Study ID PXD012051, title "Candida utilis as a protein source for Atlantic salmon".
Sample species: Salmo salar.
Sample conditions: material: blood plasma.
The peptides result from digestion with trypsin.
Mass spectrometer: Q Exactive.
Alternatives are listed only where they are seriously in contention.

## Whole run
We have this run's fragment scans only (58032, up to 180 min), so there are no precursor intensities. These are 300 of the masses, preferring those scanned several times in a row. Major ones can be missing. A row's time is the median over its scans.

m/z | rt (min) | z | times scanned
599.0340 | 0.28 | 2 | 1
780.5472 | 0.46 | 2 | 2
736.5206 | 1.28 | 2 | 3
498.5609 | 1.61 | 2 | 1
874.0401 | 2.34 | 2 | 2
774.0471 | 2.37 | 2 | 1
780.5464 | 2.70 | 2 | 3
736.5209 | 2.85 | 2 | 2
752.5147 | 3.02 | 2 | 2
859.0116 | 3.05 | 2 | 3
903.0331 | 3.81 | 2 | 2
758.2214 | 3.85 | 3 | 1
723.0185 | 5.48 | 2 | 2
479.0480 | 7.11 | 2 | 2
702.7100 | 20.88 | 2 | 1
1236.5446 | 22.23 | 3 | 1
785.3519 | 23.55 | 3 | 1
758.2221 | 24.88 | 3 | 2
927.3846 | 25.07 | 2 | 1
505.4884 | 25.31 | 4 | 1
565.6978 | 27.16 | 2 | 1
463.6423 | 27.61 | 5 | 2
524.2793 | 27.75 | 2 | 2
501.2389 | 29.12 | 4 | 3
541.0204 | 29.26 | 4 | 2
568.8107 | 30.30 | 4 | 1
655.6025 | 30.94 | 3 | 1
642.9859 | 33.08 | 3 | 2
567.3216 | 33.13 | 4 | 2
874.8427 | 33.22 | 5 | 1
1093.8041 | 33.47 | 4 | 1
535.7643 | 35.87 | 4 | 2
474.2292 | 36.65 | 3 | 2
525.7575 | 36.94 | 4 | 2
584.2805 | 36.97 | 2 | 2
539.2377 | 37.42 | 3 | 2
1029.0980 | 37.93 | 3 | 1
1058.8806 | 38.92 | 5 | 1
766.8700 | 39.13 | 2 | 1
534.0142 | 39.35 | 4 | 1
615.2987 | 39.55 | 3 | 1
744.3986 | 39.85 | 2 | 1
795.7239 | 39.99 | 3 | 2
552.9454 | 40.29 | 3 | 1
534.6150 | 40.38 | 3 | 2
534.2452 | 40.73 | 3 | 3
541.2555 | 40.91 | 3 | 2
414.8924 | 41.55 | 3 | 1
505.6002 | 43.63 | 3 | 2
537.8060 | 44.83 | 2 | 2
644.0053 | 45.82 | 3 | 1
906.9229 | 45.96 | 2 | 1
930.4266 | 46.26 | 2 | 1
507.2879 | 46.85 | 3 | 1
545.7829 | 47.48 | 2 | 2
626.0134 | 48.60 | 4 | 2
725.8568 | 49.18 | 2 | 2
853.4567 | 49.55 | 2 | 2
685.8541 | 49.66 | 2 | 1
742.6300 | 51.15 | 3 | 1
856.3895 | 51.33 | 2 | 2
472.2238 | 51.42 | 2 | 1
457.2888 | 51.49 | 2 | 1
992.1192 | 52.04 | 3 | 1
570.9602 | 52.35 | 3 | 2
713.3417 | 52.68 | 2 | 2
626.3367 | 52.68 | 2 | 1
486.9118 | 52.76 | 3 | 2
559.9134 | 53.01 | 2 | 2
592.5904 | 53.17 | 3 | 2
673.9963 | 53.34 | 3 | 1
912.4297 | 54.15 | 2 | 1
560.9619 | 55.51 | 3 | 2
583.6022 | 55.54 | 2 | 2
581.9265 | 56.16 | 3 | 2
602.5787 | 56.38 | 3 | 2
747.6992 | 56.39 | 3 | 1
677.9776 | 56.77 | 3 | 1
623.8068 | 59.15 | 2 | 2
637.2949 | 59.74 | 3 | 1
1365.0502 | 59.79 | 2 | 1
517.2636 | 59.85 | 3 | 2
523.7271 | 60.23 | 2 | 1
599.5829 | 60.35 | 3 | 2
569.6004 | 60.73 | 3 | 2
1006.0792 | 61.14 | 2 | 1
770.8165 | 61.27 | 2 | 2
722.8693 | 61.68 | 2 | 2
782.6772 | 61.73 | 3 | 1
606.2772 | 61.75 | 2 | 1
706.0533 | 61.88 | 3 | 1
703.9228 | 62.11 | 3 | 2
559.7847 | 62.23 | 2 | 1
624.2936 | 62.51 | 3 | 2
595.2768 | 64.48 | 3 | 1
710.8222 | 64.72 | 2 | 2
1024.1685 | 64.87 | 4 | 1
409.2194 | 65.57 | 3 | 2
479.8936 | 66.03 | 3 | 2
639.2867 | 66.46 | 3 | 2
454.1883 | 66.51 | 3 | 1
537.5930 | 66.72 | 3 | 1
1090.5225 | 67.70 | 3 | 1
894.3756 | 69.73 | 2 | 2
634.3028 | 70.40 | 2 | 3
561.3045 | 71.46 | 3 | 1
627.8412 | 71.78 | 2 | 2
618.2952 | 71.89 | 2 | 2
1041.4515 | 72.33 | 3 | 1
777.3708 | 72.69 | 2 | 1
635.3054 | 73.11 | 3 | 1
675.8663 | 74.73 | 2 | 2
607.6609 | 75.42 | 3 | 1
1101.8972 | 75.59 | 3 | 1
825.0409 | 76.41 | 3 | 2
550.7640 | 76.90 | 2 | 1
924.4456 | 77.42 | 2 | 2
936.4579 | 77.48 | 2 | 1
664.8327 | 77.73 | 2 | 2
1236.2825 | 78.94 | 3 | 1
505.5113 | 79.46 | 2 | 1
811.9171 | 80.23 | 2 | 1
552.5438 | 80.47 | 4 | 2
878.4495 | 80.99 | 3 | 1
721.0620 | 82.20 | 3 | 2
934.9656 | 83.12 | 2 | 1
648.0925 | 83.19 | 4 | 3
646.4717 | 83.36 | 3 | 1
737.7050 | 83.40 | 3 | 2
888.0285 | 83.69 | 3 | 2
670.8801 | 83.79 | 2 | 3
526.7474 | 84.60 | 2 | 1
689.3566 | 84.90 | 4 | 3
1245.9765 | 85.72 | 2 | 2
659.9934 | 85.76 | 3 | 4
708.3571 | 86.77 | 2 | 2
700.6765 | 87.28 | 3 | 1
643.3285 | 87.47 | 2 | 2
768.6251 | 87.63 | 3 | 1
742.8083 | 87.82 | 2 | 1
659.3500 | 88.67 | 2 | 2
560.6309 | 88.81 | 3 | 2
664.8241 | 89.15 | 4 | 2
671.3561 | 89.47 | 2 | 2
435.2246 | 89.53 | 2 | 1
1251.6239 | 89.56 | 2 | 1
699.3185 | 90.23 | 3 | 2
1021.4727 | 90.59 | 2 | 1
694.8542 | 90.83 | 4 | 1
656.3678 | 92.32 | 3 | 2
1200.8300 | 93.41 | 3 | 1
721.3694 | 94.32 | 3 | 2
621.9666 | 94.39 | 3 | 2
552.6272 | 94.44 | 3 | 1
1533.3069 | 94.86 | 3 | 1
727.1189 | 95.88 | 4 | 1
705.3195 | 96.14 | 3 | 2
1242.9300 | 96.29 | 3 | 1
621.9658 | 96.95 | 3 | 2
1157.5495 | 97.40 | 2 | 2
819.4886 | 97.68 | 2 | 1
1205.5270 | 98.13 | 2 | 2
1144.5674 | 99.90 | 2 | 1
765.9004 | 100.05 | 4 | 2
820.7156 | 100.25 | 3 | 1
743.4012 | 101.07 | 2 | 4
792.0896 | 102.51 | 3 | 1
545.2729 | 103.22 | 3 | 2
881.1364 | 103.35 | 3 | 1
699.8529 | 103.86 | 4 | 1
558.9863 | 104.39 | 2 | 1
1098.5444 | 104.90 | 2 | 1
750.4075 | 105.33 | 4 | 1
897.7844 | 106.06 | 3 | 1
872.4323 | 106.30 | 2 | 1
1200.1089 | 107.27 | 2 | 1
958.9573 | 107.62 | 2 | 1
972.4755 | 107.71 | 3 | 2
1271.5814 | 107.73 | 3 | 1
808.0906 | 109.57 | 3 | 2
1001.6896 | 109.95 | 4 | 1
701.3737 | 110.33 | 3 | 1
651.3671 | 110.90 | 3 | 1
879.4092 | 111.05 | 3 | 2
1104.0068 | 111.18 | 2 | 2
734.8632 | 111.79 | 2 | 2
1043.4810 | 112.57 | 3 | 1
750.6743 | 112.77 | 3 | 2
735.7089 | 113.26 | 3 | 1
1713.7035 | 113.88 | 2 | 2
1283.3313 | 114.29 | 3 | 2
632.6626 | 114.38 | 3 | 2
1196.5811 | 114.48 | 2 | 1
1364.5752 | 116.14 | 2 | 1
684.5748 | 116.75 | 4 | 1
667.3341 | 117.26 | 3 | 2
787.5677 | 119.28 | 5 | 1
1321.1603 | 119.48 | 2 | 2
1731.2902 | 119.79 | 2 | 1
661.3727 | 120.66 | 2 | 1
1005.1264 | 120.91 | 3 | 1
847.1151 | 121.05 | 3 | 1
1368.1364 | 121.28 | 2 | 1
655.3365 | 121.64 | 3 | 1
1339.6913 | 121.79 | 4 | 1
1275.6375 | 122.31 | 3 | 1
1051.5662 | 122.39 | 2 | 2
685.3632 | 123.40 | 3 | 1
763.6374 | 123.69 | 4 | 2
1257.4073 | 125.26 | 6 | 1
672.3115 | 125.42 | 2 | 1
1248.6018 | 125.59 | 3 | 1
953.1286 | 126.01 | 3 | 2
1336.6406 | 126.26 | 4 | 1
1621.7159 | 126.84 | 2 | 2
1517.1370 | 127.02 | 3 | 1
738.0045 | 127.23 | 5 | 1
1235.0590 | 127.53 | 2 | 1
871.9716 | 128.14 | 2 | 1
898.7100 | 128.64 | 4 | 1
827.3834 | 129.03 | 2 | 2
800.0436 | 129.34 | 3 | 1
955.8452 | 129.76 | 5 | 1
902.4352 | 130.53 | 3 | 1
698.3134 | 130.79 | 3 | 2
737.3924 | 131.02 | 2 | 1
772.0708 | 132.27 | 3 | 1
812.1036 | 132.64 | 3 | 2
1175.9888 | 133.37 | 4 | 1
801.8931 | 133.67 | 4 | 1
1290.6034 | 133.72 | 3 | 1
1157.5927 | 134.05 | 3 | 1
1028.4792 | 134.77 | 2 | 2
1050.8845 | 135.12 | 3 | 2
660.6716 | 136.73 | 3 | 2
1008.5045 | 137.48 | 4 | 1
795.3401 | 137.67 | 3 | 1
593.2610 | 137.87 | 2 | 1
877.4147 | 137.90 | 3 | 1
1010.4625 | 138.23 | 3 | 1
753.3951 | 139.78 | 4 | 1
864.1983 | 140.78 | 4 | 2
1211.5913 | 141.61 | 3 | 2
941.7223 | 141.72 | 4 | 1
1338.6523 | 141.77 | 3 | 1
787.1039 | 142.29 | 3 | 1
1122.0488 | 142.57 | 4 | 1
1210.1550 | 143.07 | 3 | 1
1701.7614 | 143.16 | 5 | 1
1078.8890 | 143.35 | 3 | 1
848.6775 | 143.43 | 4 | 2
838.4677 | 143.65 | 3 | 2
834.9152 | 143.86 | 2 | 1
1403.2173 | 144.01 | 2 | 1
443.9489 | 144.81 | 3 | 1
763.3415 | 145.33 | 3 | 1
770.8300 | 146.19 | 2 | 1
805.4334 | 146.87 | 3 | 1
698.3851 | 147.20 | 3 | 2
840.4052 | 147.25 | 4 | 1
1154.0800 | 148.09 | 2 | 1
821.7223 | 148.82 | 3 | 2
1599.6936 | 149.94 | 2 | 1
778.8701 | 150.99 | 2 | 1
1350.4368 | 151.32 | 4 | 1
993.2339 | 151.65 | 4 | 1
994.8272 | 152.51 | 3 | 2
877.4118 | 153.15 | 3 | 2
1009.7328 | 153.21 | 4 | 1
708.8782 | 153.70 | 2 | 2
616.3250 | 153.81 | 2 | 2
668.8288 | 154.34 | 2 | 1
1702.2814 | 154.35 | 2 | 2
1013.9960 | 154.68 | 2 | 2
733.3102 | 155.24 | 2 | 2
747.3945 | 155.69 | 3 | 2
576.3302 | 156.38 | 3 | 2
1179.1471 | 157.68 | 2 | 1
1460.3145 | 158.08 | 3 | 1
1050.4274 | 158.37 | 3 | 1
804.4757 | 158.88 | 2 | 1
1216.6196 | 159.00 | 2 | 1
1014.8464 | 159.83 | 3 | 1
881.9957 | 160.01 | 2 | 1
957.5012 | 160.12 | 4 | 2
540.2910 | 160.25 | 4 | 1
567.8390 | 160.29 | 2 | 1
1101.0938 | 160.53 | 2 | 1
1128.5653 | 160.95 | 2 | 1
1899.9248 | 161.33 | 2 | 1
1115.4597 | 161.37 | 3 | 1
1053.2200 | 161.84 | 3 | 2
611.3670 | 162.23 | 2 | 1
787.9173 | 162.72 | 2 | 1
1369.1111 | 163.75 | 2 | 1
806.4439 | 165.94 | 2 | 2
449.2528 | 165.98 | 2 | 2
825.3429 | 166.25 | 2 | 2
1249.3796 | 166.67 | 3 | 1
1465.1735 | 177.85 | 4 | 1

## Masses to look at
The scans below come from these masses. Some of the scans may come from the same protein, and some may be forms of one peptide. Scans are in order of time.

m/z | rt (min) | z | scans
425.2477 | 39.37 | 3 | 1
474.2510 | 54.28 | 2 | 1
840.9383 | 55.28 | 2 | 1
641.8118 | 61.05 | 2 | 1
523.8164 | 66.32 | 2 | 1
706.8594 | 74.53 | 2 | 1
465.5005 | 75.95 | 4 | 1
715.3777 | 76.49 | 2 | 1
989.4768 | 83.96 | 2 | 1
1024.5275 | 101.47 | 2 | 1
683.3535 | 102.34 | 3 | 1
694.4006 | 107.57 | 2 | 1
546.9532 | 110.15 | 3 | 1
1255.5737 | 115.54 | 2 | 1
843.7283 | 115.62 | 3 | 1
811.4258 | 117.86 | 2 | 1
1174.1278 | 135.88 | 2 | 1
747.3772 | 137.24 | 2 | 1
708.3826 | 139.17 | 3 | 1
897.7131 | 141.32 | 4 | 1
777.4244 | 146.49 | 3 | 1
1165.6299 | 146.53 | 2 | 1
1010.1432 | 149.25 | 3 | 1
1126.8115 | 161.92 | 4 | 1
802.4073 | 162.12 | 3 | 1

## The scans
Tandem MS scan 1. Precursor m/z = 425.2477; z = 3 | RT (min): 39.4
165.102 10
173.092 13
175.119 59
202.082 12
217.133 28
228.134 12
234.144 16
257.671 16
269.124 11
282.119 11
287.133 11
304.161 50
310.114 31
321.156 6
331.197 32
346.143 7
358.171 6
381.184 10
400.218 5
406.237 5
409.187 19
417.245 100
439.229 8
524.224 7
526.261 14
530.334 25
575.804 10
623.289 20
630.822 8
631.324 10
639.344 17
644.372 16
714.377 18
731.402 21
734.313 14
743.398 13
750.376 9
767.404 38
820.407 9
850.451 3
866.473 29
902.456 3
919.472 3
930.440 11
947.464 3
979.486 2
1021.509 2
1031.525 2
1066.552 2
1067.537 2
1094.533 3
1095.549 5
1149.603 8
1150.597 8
Top candidate: LKNSVSNIIER at M+1
Estimated probability: 99%
Protein: Apolipoprotein B-100 (apoba, A0A1S3SQ44)
Fragment annotation: 175.119 = y1, 304.161 = y2, 417.245 = y3, 530.334 = y4, 644.372 = y5, 731.402 = y6, 743.398 = b7, 287.133 = y2-NH3, 400.218 = y3-NH3, 714.377 = y6-NH3

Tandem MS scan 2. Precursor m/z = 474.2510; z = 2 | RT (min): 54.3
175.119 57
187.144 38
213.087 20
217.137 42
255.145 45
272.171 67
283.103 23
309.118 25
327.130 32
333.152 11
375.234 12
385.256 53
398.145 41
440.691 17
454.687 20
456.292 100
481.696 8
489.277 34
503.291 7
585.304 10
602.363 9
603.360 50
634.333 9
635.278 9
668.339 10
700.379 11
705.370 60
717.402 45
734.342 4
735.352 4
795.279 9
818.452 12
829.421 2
Top candidate: ETNFALPR
Estimated probability: 99%
Protein: Apolipoprotein B-100 (apoba, A0A1S3SQ44)
Fragment annotation: 175.119 = y1, 272.171 = y2, 385.256 = y3, 456.292 = y4, 603.360 = y5, 717.402 = y6, 818.452 = y7, 255.145 = y2-NH3, 700.379 = y6-NH3, 213.087 = b2-H2O, 327.130 = b3-H2O, 333.152 = internal NFA

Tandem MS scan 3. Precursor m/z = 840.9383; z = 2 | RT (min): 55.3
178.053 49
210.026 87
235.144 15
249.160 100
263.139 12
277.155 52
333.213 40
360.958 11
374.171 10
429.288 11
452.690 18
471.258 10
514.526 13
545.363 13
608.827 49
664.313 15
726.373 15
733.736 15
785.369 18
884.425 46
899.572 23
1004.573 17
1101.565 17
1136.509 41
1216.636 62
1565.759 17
Top candidate: YLSTPDKDTDIVSVK
Estimated probability: 90%
Protein: Apolipoprotein B-100 (apoba, A0A1S3SQ44)
Fragment annotation: 333.213 = y3, 545.363 = y5, 1004.573 = y9, 1216.636 = y11, 608.827 = y11^2+, 277.155 = b2, 1136.509 = b10, 1101.565 = y10-H2O, 249.160 = a2

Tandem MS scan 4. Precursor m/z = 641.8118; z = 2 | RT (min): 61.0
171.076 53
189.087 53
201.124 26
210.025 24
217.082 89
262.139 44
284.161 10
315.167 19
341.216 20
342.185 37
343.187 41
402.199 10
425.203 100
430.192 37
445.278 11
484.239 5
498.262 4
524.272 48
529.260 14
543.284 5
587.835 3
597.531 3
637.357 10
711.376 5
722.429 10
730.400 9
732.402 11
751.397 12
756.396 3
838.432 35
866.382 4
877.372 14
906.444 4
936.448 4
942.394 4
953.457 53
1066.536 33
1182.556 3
Top candidate: TDLDSNLVYDK
Estimated probability: 99%
Protein: Apolipoprotein B-100 (apoba, A0A1S3SQ44)
Fragment annotation: 262.139 = y2, 425.203 = y3, 524.272 = y4, 637.357 = y5, 751.397 = y6, 838.432 = y7, 953.457 = y8, 1066.536 = y9, 217.082 = b2, 189.087 = a2, 315.167 = internal SNL, 430.192 = internal LDSN

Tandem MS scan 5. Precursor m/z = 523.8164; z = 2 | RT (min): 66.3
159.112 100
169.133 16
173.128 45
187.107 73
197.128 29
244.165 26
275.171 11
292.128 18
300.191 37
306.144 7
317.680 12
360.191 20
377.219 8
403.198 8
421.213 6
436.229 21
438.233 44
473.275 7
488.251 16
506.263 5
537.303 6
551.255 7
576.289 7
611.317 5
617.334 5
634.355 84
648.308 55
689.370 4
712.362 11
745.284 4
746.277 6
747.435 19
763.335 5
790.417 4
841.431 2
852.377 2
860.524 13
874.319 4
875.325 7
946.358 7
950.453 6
Top candidate: SVLLPVYQK
Estimated probability: 99%
Protein: Apolipoprotein B-100 (apoba, A0A1S3SQ44)
Fragment annotation: 275.171 = y2, 438.233 = y3, 537.303 = y4, 634.355 = y5, 317.680 = y5^2+, 747.435 = y6, 860.524 = y7, 187.107 = b2, 300.191 = b3, 617.334 = y5-NH3, 159.112 = a2, 169.133 = internal PV-CO, 197.128 = internal PV, 292.128 = internal YQ, 360.191 = internal PVY, 473.275 = internal LPVY, 488.251 = internal PVYQ

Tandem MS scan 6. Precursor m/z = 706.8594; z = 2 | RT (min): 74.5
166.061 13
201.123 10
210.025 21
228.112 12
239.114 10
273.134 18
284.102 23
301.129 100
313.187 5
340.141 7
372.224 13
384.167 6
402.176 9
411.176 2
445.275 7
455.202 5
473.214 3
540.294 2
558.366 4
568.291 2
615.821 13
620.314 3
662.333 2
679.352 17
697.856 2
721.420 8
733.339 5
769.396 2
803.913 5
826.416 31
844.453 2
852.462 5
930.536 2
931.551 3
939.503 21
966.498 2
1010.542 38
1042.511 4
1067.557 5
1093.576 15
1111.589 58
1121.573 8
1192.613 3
Top candidate: YHTAIFGFSVNR at M+1
Estimated probability: 90%
Protein: Apolipoprotein B-100 (apoba, A0A1S3SQ44)
Fragment annotation: 679.352 = y6, 826.416 = y7, 939.503 = y8, 1010.542 = y9, 1111.589 = y10, 301.129 = b2, 402.176 = b3, 473.214 = b4, 1093.576 = y10-H2O, 615.821 = y11-H2O^2+, 384.167 = b3-H2O, 455.202 = b4-H2O, 568.291 = b5-H2O, 273.134 = a2, 239.114 = internal HT

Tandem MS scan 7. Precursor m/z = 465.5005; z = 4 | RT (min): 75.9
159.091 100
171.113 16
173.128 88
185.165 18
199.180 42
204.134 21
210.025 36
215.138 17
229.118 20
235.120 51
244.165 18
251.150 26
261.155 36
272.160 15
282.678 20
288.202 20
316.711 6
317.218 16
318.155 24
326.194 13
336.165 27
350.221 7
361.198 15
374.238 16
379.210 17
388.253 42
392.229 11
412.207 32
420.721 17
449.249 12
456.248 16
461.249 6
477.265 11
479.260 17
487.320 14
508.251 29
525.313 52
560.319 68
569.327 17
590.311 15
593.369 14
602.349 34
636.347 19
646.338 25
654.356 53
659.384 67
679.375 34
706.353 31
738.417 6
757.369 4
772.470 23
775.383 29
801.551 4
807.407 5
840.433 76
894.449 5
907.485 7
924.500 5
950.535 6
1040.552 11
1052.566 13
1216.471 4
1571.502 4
Top candidate: TPHIQELSLWEHAGLK
Estimated probability: 99%
Protein: Apolipoprotein B-100 (apoba, A0A1S3SQ44)
Fragment annotation: 317.218 = y3, 388.253 = y4, 525.313 = y5, 654.356 = y6, 840.433 = y7, 420.721 = y7^2+, 477.265 = y8^2+, 1040.552 = y9, 336.165 = b3, 449.249 = b4, 706.353 = b6, 636.347 = y6-H2O, 412.207 = y7-NH3^2+, 318.155 = b3-H2O, 171.113 = a2, 379.210 = internal HIQ, 508.251 = internal HIQE, 159.091 = imm(W)
Looks chimeric with: SAIVGLWGK, 2+, precursor 465.77. Ions: 204.134 = y2, 272.160 = b3, 560.319 = y5, 659.384 = y6, 772.470 = y7

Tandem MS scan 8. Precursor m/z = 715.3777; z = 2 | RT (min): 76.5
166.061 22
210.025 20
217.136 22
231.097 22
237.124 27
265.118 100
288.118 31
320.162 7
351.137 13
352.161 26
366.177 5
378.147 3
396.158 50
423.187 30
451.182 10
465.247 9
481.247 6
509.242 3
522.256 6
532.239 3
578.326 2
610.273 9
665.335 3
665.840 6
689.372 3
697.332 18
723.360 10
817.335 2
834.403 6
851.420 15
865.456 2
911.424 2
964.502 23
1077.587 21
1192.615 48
Top candidate: VHDLLQLC[Carbamidomethyl]FQR at M+1
Estimated probability: 99%
Protein: Apolipoprotein B-100 (apoba, A0A1S3SQ44)
Fragment annotation: 610.273 = y4, 723.360 = y5, 851.420 = y6, 964.502 = y7, 1077.587 = y8, 1192.615 = y9, 665.335 = y10^2+, 352.161 = b3, 465.247 = b4, 578.326 = b5, 481.247 = b8-H2O^2+, 366.177 = internal HDL, 665.840 = y10^2+ 13C

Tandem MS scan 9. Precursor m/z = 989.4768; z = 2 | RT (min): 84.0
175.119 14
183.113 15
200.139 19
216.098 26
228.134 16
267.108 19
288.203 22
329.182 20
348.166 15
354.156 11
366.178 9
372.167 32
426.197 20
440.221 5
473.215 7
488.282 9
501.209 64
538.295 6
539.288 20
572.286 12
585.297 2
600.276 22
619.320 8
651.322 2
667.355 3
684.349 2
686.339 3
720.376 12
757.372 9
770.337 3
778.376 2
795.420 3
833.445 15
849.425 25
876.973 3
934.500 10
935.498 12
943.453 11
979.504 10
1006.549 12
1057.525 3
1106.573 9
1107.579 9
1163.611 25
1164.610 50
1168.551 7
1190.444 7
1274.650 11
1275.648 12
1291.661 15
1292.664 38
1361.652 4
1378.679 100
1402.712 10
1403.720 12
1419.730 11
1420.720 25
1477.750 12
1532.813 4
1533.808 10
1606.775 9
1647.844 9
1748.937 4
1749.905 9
Top candidate: AYHEVPLGFDTLQNSMR
Estimated probability: 90%
Protein: Apolipoprotein B-100 (apoba, A0A1S3SQ44)
Fragment annotation: 175.119 = y1, 849.425 = y7, 1168.551 = y10, 1378.679 = y12, 1477.750 = y13, 1606.775 = y14, 372.167 = b3, 501.209 = b4, 600.276 = b5, 1361.652 = y12-NH3, 354.156 = b3-H2O, 473.215 = a4, 572.286 = a5, 348.166 = internal HEV-H2O, 366.178 = internal HEV

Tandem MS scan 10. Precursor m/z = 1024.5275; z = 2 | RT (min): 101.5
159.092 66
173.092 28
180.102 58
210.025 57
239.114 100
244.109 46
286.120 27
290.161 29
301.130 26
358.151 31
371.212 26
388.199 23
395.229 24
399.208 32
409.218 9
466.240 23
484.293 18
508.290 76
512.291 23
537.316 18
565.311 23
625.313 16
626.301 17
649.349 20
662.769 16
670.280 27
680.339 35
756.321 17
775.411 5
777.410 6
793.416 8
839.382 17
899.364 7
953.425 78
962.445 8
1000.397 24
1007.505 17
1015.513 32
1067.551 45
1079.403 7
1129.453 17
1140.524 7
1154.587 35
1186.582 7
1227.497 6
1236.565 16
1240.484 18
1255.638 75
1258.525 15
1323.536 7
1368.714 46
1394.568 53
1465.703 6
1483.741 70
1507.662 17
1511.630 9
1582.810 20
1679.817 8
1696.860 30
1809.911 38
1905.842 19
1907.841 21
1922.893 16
Top candidate: HTLNVDITSPTFVDVSFR
Estimated probability: 99%
Protein: Apolipoprotein B-100 (apoba, A0A1S3SQ44)
Fragment annotation: 409.218 = y3, 508.290 = y4, 1067.551 = y9, 1154.587 = y10, 1255.638 = y11, 1368.714 = y12, 1483.741 = y13, 1582.810 = y14, 1696.860 = y15, 1809.911 = y16, 239.114 = b2, 466.240 = b4, 565.311 = b5, 680.339 = b6, 793.416 = b7, 1465.703 = y13-H2O, 1679.817 = y15-NH3, 775.411 = b7-H2O, 537.316 = a5, 1015.513 = prec-H2O^2+

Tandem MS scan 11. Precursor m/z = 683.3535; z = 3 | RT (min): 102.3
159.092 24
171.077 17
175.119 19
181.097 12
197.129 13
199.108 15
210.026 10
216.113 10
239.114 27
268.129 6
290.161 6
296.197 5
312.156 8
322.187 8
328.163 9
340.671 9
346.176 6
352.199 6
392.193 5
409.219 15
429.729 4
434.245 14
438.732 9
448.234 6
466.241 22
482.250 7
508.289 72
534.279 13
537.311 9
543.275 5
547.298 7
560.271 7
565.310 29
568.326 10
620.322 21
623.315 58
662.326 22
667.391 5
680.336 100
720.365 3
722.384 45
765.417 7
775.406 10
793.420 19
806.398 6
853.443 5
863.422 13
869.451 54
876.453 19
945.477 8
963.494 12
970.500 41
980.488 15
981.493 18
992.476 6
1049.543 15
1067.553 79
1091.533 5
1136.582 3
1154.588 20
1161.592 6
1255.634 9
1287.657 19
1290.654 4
Same neutral mass as scan 10, in a different charge state. The peaks in common include that scan's b5, b6, b7, y3, y4, y9, y10 and y11.
Top candidate: HTLNVDITSPTFVDVSFR
Estimated probability: 99%
Protein: Apolipoprotein B-100 (apoba, A0A1S3SQ44)
Fragment annotation: 175.119 = y1, 322.187 = y2, 409.219 = y3, 508.289 = y4, 623.315 = y5, 722.384 = y6, 869.451 = y7, 970.500 = y8, 1067.553 = y9, 534.279 = y9^2+, 1154.588 = y10, 1255.634 = y11, 239.114 = b2, 352.199 = b3, 466.241 = b4, 565.310 = b5, 680.336 = b6, 340.671 = b6^2+, 793.420 = b7, 981.493 = b9, 392.193 = y3-NH3, 1049.543 = y9-H2O, 1136.582 = y10-H2O, 448.234 = b4-H2O, 547.298 = b5-H2O, 662.326 = b6-H2O, 775.406 = b7-H2O, 876.453 = b8-H2O, 438.732 = b8-H2O^2+, 963.494 = b9-H2O, 482.250 = b9-H2O^2+, 1161.592 = b11-H2O, 537.311 = a5, 181.097 = internal PT-H2O, 199.108 = internal PT, 328.163 = internal PTF-H2O, 346.176 = internal PTF, 560.271 = internal PTFVD

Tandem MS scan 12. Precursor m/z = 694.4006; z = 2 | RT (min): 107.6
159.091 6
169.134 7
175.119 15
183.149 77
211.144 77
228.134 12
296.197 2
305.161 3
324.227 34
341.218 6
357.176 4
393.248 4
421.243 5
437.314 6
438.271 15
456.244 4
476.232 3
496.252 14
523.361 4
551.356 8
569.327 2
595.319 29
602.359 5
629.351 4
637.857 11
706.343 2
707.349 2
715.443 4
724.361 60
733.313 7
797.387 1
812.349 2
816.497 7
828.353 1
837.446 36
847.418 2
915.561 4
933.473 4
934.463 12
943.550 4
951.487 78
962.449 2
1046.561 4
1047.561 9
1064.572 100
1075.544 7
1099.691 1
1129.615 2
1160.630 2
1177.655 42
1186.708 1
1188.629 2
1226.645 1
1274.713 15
Top candidate: IPILNIEVSSFR
Estimated probability: 99%
Protein: Apolipoprotein B-100 (apoba, A0A1S3SQ44)
Fragment annotation: 175.119 = y1, 496.252 = y4, 595.319 = y5, 724.361 = y6, 837.446 = y7, 951.487 = y8, 1064.572 = y9, 1177.655 = y10, 1274.713 = y11, 637.857 = y11^2+, 211.144 = b2, 324.227 = b3, 437.314 = b4, 551.356 = b5, 305.161 = y2-NH3, 933.473 = y8-H2O, 934.463 = y8-NH3, 1046.561 = y9-H2O, 1160.630 = y10-NH3, 629.351 = y11-NH3^2+, 183.149 = a2, 523.361 = a5, 228.134 = internal LN, 341.218 = internal ILN, 357.176 = internal NIE, 438.271 = internal PILN, 456.244 = internal NIEV

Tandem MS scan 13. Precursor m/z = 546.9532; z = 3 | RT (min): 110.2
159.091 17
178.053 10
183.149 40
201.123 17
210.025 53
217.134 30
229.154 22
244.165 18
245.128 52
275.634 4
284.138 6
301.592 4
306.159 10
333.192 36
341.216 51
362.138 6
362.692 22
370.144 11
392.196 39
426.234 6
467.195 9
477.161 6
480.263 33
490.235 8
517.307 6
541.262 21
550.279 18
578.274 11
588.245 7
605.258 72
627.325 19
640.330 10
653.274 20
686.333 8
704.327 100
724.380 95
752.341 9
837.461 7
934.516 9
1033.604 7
Top candidate: KM[Oxidation]DVDVPLPFFWK at M+1
Estimated probability: 99%
Protein: Apolipoprotein B-100 (apoba, A0A1S3SQ44)
Fragment annotation: 333.192 = y2, 480.263 = y3, 627.325 = y4, 724.380 = y5, 362.692 = y5^2+, 837.461 = y6, 934.516 = y7, 1033.604 = y8, 490.235 = b4, 605.258 = b5, 704.327 = b6, 426.234 = b4-CH4SO, 541.262 = b5-CH4SO, 640.330 = b6-CH4SO, 392.196 = b7-H2O^2+, 217.134 = internal PF-CO, 245.128 = internal PF, 362.138 = internal M[Oxidation]DV, 477.161 = internal M[Oxidation]DVD, 578.274 = internal PFFW, 159.091 = imm(W)

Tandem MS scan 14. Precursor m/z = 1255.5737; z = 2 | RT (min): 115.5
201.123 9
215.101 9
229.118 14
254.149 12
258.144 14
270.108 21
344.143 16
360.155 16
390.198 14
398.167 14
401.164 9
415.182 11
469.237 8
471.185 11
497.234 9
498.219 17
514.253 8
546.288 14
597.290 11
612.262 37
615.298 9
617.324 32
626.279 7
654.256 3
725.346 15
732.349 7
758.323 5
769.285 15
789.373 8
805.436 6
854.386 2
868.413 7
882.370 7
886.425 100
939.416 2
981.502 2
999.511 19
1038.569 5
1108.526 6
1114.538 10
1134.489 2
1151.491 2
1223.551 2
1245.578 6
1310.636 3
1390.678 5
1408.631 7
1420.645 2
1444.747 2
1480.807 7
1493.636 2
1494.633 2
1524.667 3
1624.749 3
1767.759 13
Top candidate: VDIDATQPFDYMDLPGDAGVDQK
Estimated probability: 99%
Protein: Apolipoprotein B-100 (apoba, A0A1S3SQ44)
Fragment annotation: 390.198 = y3, 546.288 = y5, 617.324 = y6, 732.349 = y7, 789.373 = y8, 886.425 = y9, 999.511 = y10, 1114.538 = y11, 1245.578 = y12, 1408.631 = y13, 215.101 = b2, 514.253 = b5, 615.298 = b6, 258.144 = y2-NH3, 868.413 = y9-H2O, 981.502 = y10-H2O, 939.416 = y17-H2O^2+, 597.290 = b6-H2O, 725.346 = b7-H2O, 1493.636 = b13-H2O, 201.123 = internal DI-CO, 229.118 = internal DI, 270.108 = internal PGD, 344.143 = internal DID, 360.155 = internal PFD, 398.167 = internal PGDAG, 415.182 = internal DIDA, 497.234 = internal PGDAGV, 654.256 = internal PFDYM, 769.285 = internal PFDYMD, 1494.633 = b13-H2O 13C

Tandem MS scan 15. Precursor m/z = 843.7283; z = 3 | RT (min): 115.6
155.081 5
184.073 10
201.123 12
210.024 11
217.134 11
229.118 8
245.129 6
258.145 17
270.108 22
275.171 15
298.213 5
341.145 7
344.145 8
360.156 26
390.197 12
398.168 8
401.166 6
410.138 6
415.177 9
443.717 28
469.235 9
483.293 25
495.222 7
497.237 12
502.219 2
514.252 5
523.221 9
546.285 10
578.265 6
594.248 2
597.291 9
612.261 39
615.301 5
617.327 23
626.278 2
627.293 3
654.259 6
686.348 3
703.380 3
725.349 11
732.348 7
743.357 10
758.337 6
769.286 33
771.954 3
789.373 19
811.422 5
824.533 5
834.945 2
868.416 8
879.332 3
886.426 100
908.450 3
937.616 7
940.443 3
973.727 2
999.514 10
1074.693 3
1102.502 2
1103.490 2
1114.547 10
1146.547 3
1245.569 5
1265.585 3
Top candidate: VDIDATQPFDYM[Oxidation]DLPGDAGVDQK at M+3
Estimated probability: 90%
Protein: Apolipoprotein B-100 (apoba, A0A1S3SQ44)
Fragment annotation: 275.171 = y2, 390.197 = y3, 546.285 = y5, 617.327 = y6, 732.348 = y7, 789.373 = y8, 886.426 = y9, 443.717 = y9^2+, 999.514 = y10, 1114.547 = y11, 514.252 = b5, 615.301 = b6, 743.357 = b7, 1102.502 = b10, 1265.585 = b11, 258.145 = y2-NH3, 868.416 = y9-H2O, 597.291 = b6-H2O, 725.349 = b7-H2O, 155.081 = internal PG, 201.123 = internal DI-CO, 217.134 = internal PF-CO, 229.118 = internal DI, 245.129 = internal PF, 270.108 = internal PGD, 341.145 = internal PGDA, 344.145 = internal DID, 360.156 = internal PFD, 398.168 = internal PGDAG, 497.237 = internal PGDAGV, 523.221 = internal PFDY

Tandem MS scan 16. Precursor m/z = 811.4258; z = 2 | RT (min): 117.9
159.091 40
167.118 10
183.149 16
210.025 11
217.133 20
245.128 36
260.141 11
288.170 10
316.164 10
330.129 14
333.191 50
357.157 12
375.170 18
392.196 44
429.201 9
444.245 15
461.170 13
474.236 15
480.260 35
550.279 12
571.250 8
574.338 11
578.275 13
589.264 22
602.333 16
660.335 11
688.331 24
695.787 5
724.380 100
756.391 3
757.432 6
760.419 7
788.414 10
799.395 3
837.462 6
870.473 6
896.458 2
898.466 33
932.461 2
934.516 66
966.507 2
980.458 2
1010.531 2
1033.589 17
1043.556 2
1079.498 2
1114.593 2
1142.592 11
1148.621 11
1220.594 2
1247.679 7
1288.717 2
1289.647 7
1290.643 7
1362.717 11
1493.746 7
Top candidate: KMDVDVPLPFFWK
Estimated probability: 99%
Protein: Apolipoprotein B-100 (apoba, A0A1S3SQ44)
Fragment annotation: 333.191 = y2, 480.260 = y3, 724.380 = y5, 837.462 = y6, 934.516 = y7, 1033.589 = y8, 1148.621 = y9, 1247.679 = y10, 1362.717 = y11, 1493.746 = y12, 260.141 = b2, 375.170 = b3, 474.236 = b4, 589.264 = b5, 688.331 = b6, 898.466 = b8, 1142.592 = b10, 1289.647 = b11, 316.164 = y2-NH3, 357.157 = b3-H2O, 571.250 = b5-H2O, 660.335 = a6, 870.473 = a8, 1114.593 = a10, 217.133 = internal PF-CO, 245.128 = internal PF, 330.129 = internal DVD, 392.196 = internal PFF, 461.170 = internal MDVD, 578.275 = internal PFFW, 602.333 = internal PLPFF, 788.414 = internal PLPFFW, 159.091 = imm(W), 1290.643 = b11 13C

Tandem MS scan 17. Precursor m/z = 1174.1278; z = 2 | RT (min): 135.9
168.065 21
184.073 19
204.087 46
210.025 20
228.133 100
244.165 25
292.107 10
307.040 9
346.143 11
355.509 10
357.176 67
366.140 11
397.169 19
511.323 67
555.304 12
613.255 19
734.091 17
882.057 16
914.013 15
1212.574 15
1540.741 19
Top candidate: NLEIPTM[Oxidation]ISTTGFGIMLPGLPK at M+1
Estimated probability: 30%
Could also be: NLEIPTMISTTGFGIM[Oxidation]LPGLPK at M+1 (confidence 30%); other (confidence 40%)
Protein: Apolipoprotein B-100 (apoba, A0A1S3SQ44), if the peptide is right
Fragment annotation (first sequence): 244.165 = y2, 511.323 = y5, 228.133 = b2, 357.176 = b3, 346.143 = internal PTM[Oxidation]

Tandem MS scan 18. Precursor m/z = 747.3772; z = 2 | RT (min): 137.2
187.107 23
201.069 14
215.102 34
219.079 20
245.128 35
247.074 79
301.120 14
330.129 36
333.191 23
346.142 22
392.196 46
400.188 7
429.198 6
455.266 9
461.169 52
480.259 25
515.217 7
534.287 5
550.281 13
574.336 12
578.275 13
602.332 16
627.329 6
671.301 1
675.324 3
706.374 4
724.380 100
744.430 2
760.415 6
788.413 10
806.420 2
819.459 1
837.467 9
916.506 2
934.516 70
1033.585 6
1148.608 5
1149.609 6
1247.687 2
Against scan 16, this peptide measures about 128.10 Da lighter. The peaks in common include that scan's y2, y3, y5, y6, y7, y8, y9 and y10. Shifted by that mass: that scan's b3 to 247.074 (b2 here), b4 to 346.142 (b3 here), b5 to 461.169 (b4 here).
Top candidate: MDVDVPLPFFWK
Estimated probability: 99%
Protein: Apolipoprotein B-100 (apoba, A0A1S3SQ44)
Fragment annotation: 333.191 = y2, 480.259 = y3, 627.329 = y4, 724.380 = y5, 837.467 = y6, 934.516 = y7, 1033.585 = y8, 1148.608 = y9, 1247.687 = y10, 247.074 = b2, 346.142 = b3, 461.169 = b4, 219.079 = a2, 187.107 = internal DV-CO, 215.102 = internal DV, 245.128 = internal PF, 330.129 = internal DVD, 392.196 = internal PFF, 429.198 = internal DVDV, 455.266 = internal PLPF, 578.275 = internal PFFW, 602.332 = internal PLPFF, 788.413 = internal PLPFFW, 1149.609 = y9 13C

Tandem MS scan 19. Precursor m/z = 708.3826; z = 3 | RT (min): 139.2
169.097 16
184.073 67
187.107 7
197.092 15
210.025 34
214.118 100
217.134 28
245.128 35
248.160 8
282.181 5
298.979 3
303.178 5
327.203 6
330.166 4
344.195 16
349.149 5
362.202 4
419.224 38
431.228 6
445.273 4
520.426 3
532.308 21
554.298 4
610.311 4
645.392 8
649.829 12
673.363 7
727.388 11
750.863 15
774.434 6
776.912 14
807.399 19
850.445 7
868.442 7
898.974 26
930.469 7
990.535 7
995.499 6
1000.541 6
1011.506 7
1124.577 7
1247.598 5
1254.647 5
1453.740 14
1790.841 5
Top candidate: VNLPFVSLELSQELLGNTK + a sodium ion in place of a proton (+21.982 Da) (site open)
Estimated probability: 90%
Protein: Apolipoprotein B-100 (apoba, A0A1S3SQ44)
Fragment annotation: 248.160 = y2, 362.202 = y3, 419.224 = y4, 532.308 = y5, 645.392 = y6, 1011.506 = y9, 1453.740 = y13, 776.912 = y14^2+, 850.445 = y15^2+, 898.974 = y16^2+, 214.118 = b2, 327.203 = b3, 344.195 = y3-H2O, 197.092 = b2-NH3, 554.298 = b5-NH3, 169.097 = internal VS-H2O, 187.107 = internal VS, 217.134 = internal PF-CO, 245.128 = internal PF, 330.166 = internal SLE, 431.228 = internal PFVS

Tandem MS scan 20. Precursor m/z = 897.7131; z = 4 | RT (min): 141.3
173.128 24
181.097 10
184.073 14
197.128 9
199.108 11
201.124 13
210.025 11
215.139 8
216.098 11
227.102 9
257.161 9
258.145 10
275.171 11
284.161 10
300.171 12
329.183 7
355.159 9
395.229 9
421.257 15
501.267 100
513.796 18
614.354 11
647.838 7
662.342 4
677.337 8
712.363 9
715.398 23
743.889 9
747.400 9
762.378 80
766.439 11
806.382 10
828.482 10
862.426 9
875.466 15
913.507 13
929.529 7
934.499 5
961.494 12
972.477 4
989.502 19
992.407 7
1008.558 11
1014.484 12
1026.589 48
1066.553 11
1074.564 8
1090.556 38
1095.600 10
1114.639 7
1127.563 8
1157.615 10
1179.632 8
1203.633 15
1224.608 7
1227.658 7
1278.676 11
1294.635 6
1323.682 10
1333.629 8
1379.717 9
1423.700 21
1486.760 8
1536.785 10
Top candidate: SITIGEHTINLDEIASQISNFEM[Oxidation]PTITIPEQK at M+2
Estimated probability: 80%
Could also be: SITIGEHTINLDEIASQISN[Deamidated]FEM[Oxidation]PTITIPEQK at M+1 (confidence 5%)
Protein: Apolipoprotein B-100 (apoba, A0A1S3SQ44)
Fragment annotation (first sequence): 275.171 = y2, 501.267 = y4, 614.354 = y5, 715.398 = y6, 828.482 = y7, 929.529 = y8, 1026.589 = y9, 513.796 = y9^2+, 201.124 = b2, 1066.553 = b10, 1179.632 = b11, 647.838 = b12^2+, 1423.700 = b13, 712.363 = b13^2+, 1536.785 = b14, 257.161 = y2-H2O, 258.145 = y2-NH3, 1008.558 = y9-H2O, 284.161 = b3-H2O, 934.499 = b9-H2O, 173.128 = a2, 181.097 = internal PT-H2O, 197.128 = internal IT-H2O, 199.108 = internal PT, 215.139 = internal IT, 216.098 = internal SQ, 227.102 = internal PE, 329.183 = internal TIN, 355.159 = internal PEQ

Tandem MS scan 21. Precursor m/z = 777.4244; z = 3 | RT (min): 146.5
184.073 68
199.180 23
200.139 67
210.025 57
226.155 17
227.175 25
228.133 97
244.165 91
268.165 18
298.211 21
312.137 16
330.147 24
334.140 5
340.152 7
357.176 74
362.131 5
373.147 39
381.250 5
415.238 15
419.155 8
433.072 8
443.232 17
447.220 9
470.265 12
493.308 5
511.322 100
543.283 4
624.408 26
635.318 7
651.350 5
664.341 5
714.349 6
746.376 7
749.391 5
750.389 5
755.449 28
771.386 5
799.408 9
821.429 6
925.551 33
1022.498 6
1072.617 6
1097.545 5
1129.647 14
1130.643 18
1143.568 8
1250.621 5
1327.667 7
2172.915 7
Top candidate: NLEIPTMISTTGFGIMLPGLPK
Estimated probability: 99%
Protein: Apolipoprotein B-100 (apoba, A0A1S3SQ44)
Fragment annotation: 244.165 = y2, 511.322 = y5, 624.408 = y6, 755.449 = y7, 925.551 = y9, 1072.617 = y10, 1129.647 = y11, 228.133 = b2, 357.176 = b3, 226.155 = y2-H2O, 340.152 = b3-NH3, 200.139 = a2, 268.165 = internal LPG, 312.137 = internal PTM-H2O, 330.147 = internal PTM, 381.250 = internal LPGL, 415.238 = internal GIML, 443.232 = internal IPTM, 1130.643 = y11 13C

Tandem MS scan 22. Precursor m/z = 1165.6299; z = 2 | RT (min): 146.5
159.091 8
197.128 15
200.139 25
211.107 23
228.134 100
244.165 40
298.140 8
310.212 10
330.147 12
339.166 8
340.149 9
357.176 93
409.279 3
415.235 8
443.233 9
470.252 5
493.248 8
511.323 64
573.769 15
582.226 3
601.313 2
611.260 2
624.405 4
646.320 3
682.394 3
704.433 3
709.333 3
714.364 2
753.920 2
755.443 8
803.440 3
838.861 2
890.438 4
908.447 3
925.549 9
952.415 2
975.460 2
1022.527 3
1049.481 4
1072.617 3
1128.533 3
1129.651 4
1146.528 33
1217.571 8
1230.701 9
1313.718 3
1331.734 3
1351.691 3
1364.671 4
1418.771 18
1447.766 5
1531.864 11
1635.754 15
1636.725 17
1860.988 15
The same neutral mass as scan 21, in a different charge state and at about the same time. The peaks in common include scan 21's b3, y2, y5, y6, y7, y9, y10 and y11.
Top candidate: NLEIPTMISTTGFGIMLPGLPK
Estimated probability: 99%
Protein: Apolipoprotein B-100 (apoba, A0A1S3SQ44)
Fragment annotation: 244.165 = y2, 511.323 = y5, 624.405 = y6, 755.443 = y7, 925.549 = y9, 1072.617 = y10, 1129.651 = y11, 1230.701 = y12, 1331.734 = y13, 1418.771 = y14, 1531.864 = y15, 1860.988 = y18, 228.134 = b2, 357.176 = b3, 470.252 = b4, 1313.718 = y13-H2O, 211.107 = b2-NH3, 339.166 = b3-H2O, 340.149 = b3-NH3, 200.139 = a2, 330.147 = internal PTM, 415.235 = internal GIML, 443.233 = internal IPTM

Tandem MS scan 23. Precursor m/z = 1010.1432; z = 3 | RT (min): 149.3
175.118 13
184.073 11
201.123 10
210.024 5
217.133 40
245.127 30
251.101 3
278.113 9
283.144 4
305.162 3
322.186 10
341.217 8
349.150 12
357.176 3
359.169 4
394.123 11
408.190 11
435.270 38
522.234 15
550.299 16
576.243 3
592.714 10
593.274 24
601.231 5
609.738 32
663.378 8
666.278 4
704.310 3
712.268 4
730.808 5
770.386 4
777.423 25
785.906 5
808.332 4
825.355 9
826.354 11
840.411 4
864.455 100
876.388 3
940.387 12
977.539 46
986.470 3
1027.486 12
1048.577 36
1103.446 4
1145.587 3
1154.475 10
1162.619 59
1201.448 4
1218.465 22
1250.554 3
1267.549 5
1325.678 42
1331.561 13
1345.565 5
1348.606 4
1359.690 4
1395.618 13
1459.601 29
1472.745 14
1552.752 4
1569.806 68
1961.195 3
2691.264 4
Top candidate: NPDM[Oxidation]HTIDYDLQPFYNAISNLDIFR
Estimated probability: 99%
Protein: Apolipoprotein B-100 (apoba, A0A1S3SQ44)
Fragment annotation: 175.118 = y1, 322.186 = y2, 435.270 = y3, 550.299 = y4, 663.378 = y5, 777.423 = y6, 864.455 = y7, 977.539 = y8, 1048.577 = y9, 1162.619 = y10, 1325.678 = y11, 1472.745 = y12, 1569.806 = y13, 712.268 = b6, 825.355 = b7, 940.387 = b8, 1103.446 = b9, 1218.465 = b10, 609.738 = b10^2+, 1331.561 = b11, 666.278 = b11^2+, 1459.601 = b12, 305.162 = y2-NH3, 1145.587 = y10-NH3, 1552.752 = y13-NH3, 808.332 = b7-NH3, 876.388 = b8-CH4SO, 1154.475 = b10-CH4SO, 1201.448 = b10-NH3, 601.231 = b10-NH3^2+, 1267.549 = b11-CH4SO, 1395.618 = b12-CH4SO, 201.123 = internal IS, 217.133 = internal PF-CO, 245.127 = internal PF, 278.113 = internal YN, 349.150 = internal YNA, 357.176 = internal DLQ, 394.123 = internal DYD, 408.190 = internal PFY, 522.234 = internal PFYN, 593.274 = internal PFYNA

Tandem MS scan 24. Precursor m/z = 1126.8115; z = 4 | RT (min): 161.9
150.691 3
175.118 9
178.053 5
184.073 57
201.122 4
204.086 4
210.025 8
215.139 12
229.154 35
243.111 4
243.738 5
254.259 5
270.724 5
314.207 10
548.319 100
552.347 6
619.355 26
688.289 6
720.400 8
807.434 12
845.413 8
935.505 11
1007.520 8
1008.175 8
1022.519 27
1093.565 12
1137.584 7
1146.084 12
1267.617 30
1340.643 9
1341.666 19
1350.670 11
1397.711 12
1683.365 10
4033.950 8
Top candidate: VN[Deamidated]NDLKELVDIFQSHFYGGLNEFINLMEQASQSTAPYIR at M+2
Estimated probability: 30%
Could also be: VNN[Deamidated]DLKELVDIFQSHFYGGLNEFINLMEQASQSTAPYIR at M+2 (confidence 25%); VNNDLKELVDIFQSHFYGGLNEFINLMEQASQSTAPYIR at M+3 (confidence 15%); VNNDLKELVDIFQSHFYGGLN[Deamidated]EFINLMEQASQSTAPYIR at M+2 (confidence 10%); other (confidence 20%)
Protein: Apolipoprotein B-100 (apoba, A0A1S3SQ44), if the peptide is right
Fragment annotation (first sequence): 175.118 = y1, 548.319 = y4, 619.355 = y5, 720.400 = y6, 807.434 = y7, 935.505 = y8, 1022.519 = y9, 1093.565 = y10, 1350.670 = y12, 1146.084 = b20^2+, 1267.617 = b22^2+, 845.413 = b22^3+, 1397.711 = b24^2+, 4033.950 = b36-H2O

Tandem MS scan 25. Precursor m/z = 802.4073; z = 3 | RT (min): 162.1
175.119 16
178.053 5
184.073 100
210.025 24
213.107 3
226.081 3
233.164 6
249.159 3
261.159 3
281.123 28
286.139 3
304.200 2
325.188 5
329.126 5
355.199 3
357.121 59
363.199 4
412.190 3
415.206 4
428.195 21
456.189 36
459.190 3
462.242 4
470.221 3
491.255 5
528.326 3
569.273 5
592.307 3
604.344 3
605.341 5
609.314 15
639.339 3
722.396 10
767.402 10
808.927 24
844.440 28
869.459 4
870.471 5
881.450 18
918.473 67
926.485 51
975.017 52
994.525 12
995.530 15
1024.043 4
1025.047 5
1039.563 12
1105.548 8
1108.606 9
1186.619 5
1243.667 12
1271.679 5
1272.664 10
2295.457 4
Top candidate: DGITTSMASPSIGFLGFLFTWR at M+1
Estimated probability: 90%
Protein: Apolipoprotein B-100 (apoba, A0A1S3SQ44)
Fragment annotation: 175.119 = y1, 462.242 = y3, 609.314 = y4, 722.396 = y5, 869.459 = y6, 926.485 = y7, 1039.563 = y8, 1186.619 = y9, 1243.667 = y10, 286.139 = b3, 470.221 = b5-H2O, 870.471 = y6 13C

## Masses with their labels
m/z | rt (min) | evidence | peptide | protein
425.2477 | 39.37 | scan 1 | LKNSVSNIIER at M+1 | apoba
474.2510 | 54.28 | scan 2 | ETNFALPR | apoba
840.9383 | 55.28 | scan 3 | YLSTPDKDTDIVSVK | apoba
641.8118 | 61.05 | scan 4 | TDLDSNLVYDK | apoba
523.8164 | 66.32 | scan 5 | SVLLPVYQK | apoba
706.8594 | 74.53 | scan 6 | YHTAIFGFSVNR at M+1 | apoba
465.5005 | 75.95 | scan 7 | TPHIQELSLWEHAGLK | apoba
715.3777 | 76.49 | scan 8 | VHDLLQLC[Carbamidomethyl]FQR at M+1 | apoba
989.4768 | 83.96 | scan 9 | AYHEVPLGFDTLQNSMR | apoba
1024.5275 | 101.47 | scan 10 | HTLNVDITSPTFVDVSFR | apoba
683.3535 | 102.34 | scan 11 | HTLNVDITSPTFVDVSFR | apoba
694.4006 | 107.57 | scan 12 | IPILNIEVSSFR | apoba
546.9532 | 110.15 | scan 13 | KM[Oxidation]DVDVPLPFFWK at M+1 | apoba
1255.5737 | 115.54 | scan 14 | VDIDATQPFDYMDLPGDAGVDQK | apoba
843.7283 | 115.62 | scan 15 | VDIDATQPFDYM[Oxidation]DLPGDAGVDQK at M+3 | apoba
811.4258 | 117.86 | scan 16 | KMDVDVPLPFFWK | apoba
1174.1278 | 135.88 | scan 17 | NLEIPTM[Oxidation]ISTTGFGIMLPGLPK at M+1 (only a guess) | apoba, if the peptide is right
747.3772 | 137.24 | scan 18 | MDVDVPLPFFWK | apoba
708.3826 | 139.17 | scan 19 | VNLPFVSLELSQELLGNTK plus a sodium ion in place of a proton (+21.982 Da), site not determined | apoba
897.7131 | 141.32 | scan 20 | SITIGEHTINLDEIASQISNFEM[Oxidation]PTITIPEQK at M+2 (uncertain) | apoba
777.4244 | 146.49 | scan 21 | NLEIPTMISTTGFGIMLPGLPK | apoba
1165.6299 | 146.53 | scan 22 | NLEIPTMISTTGFGIMLPGLPK | apoba
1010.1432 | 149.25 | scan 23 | NPDM[Oxidation]HTIDYDLQPFYNAISNLDIFR | apoba
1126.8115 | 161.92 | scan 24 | VN[Deamidated]NDLKELVDIFQSHFYGGLNEFINLMEQASQSTAPYIR at M+2 (only a guess) | apoba, if the peptide is right
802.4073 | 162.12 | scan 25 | DGITTSMASPSIGFLGFLFTWR at M+1 | apoba

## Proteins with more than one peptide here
- Scans 1, 2, 3, 4, 5, 6, 7, 8, 9, 10, 11, 12, 13, 14, 15, 16, 18, 19, 20, 21, 22, 23 and 25: 19 peptides of Apolipoprotein B-100 (apoba, A0A1S3SQ44). These scans cover residues 3076-3091, 3112-3136, 3183-3194, 3362-3380, 3463-3473, 3537-3559, 3614-3622, 3737-3758, 3797-3828, 3948-3965, 3971-3992, 4005-4019, 4064-4075, 4080-4107, 4135-4142, 4239-4249 and 4346-4358 of its 4369 residues. Scans 17 and 24 may belong here too.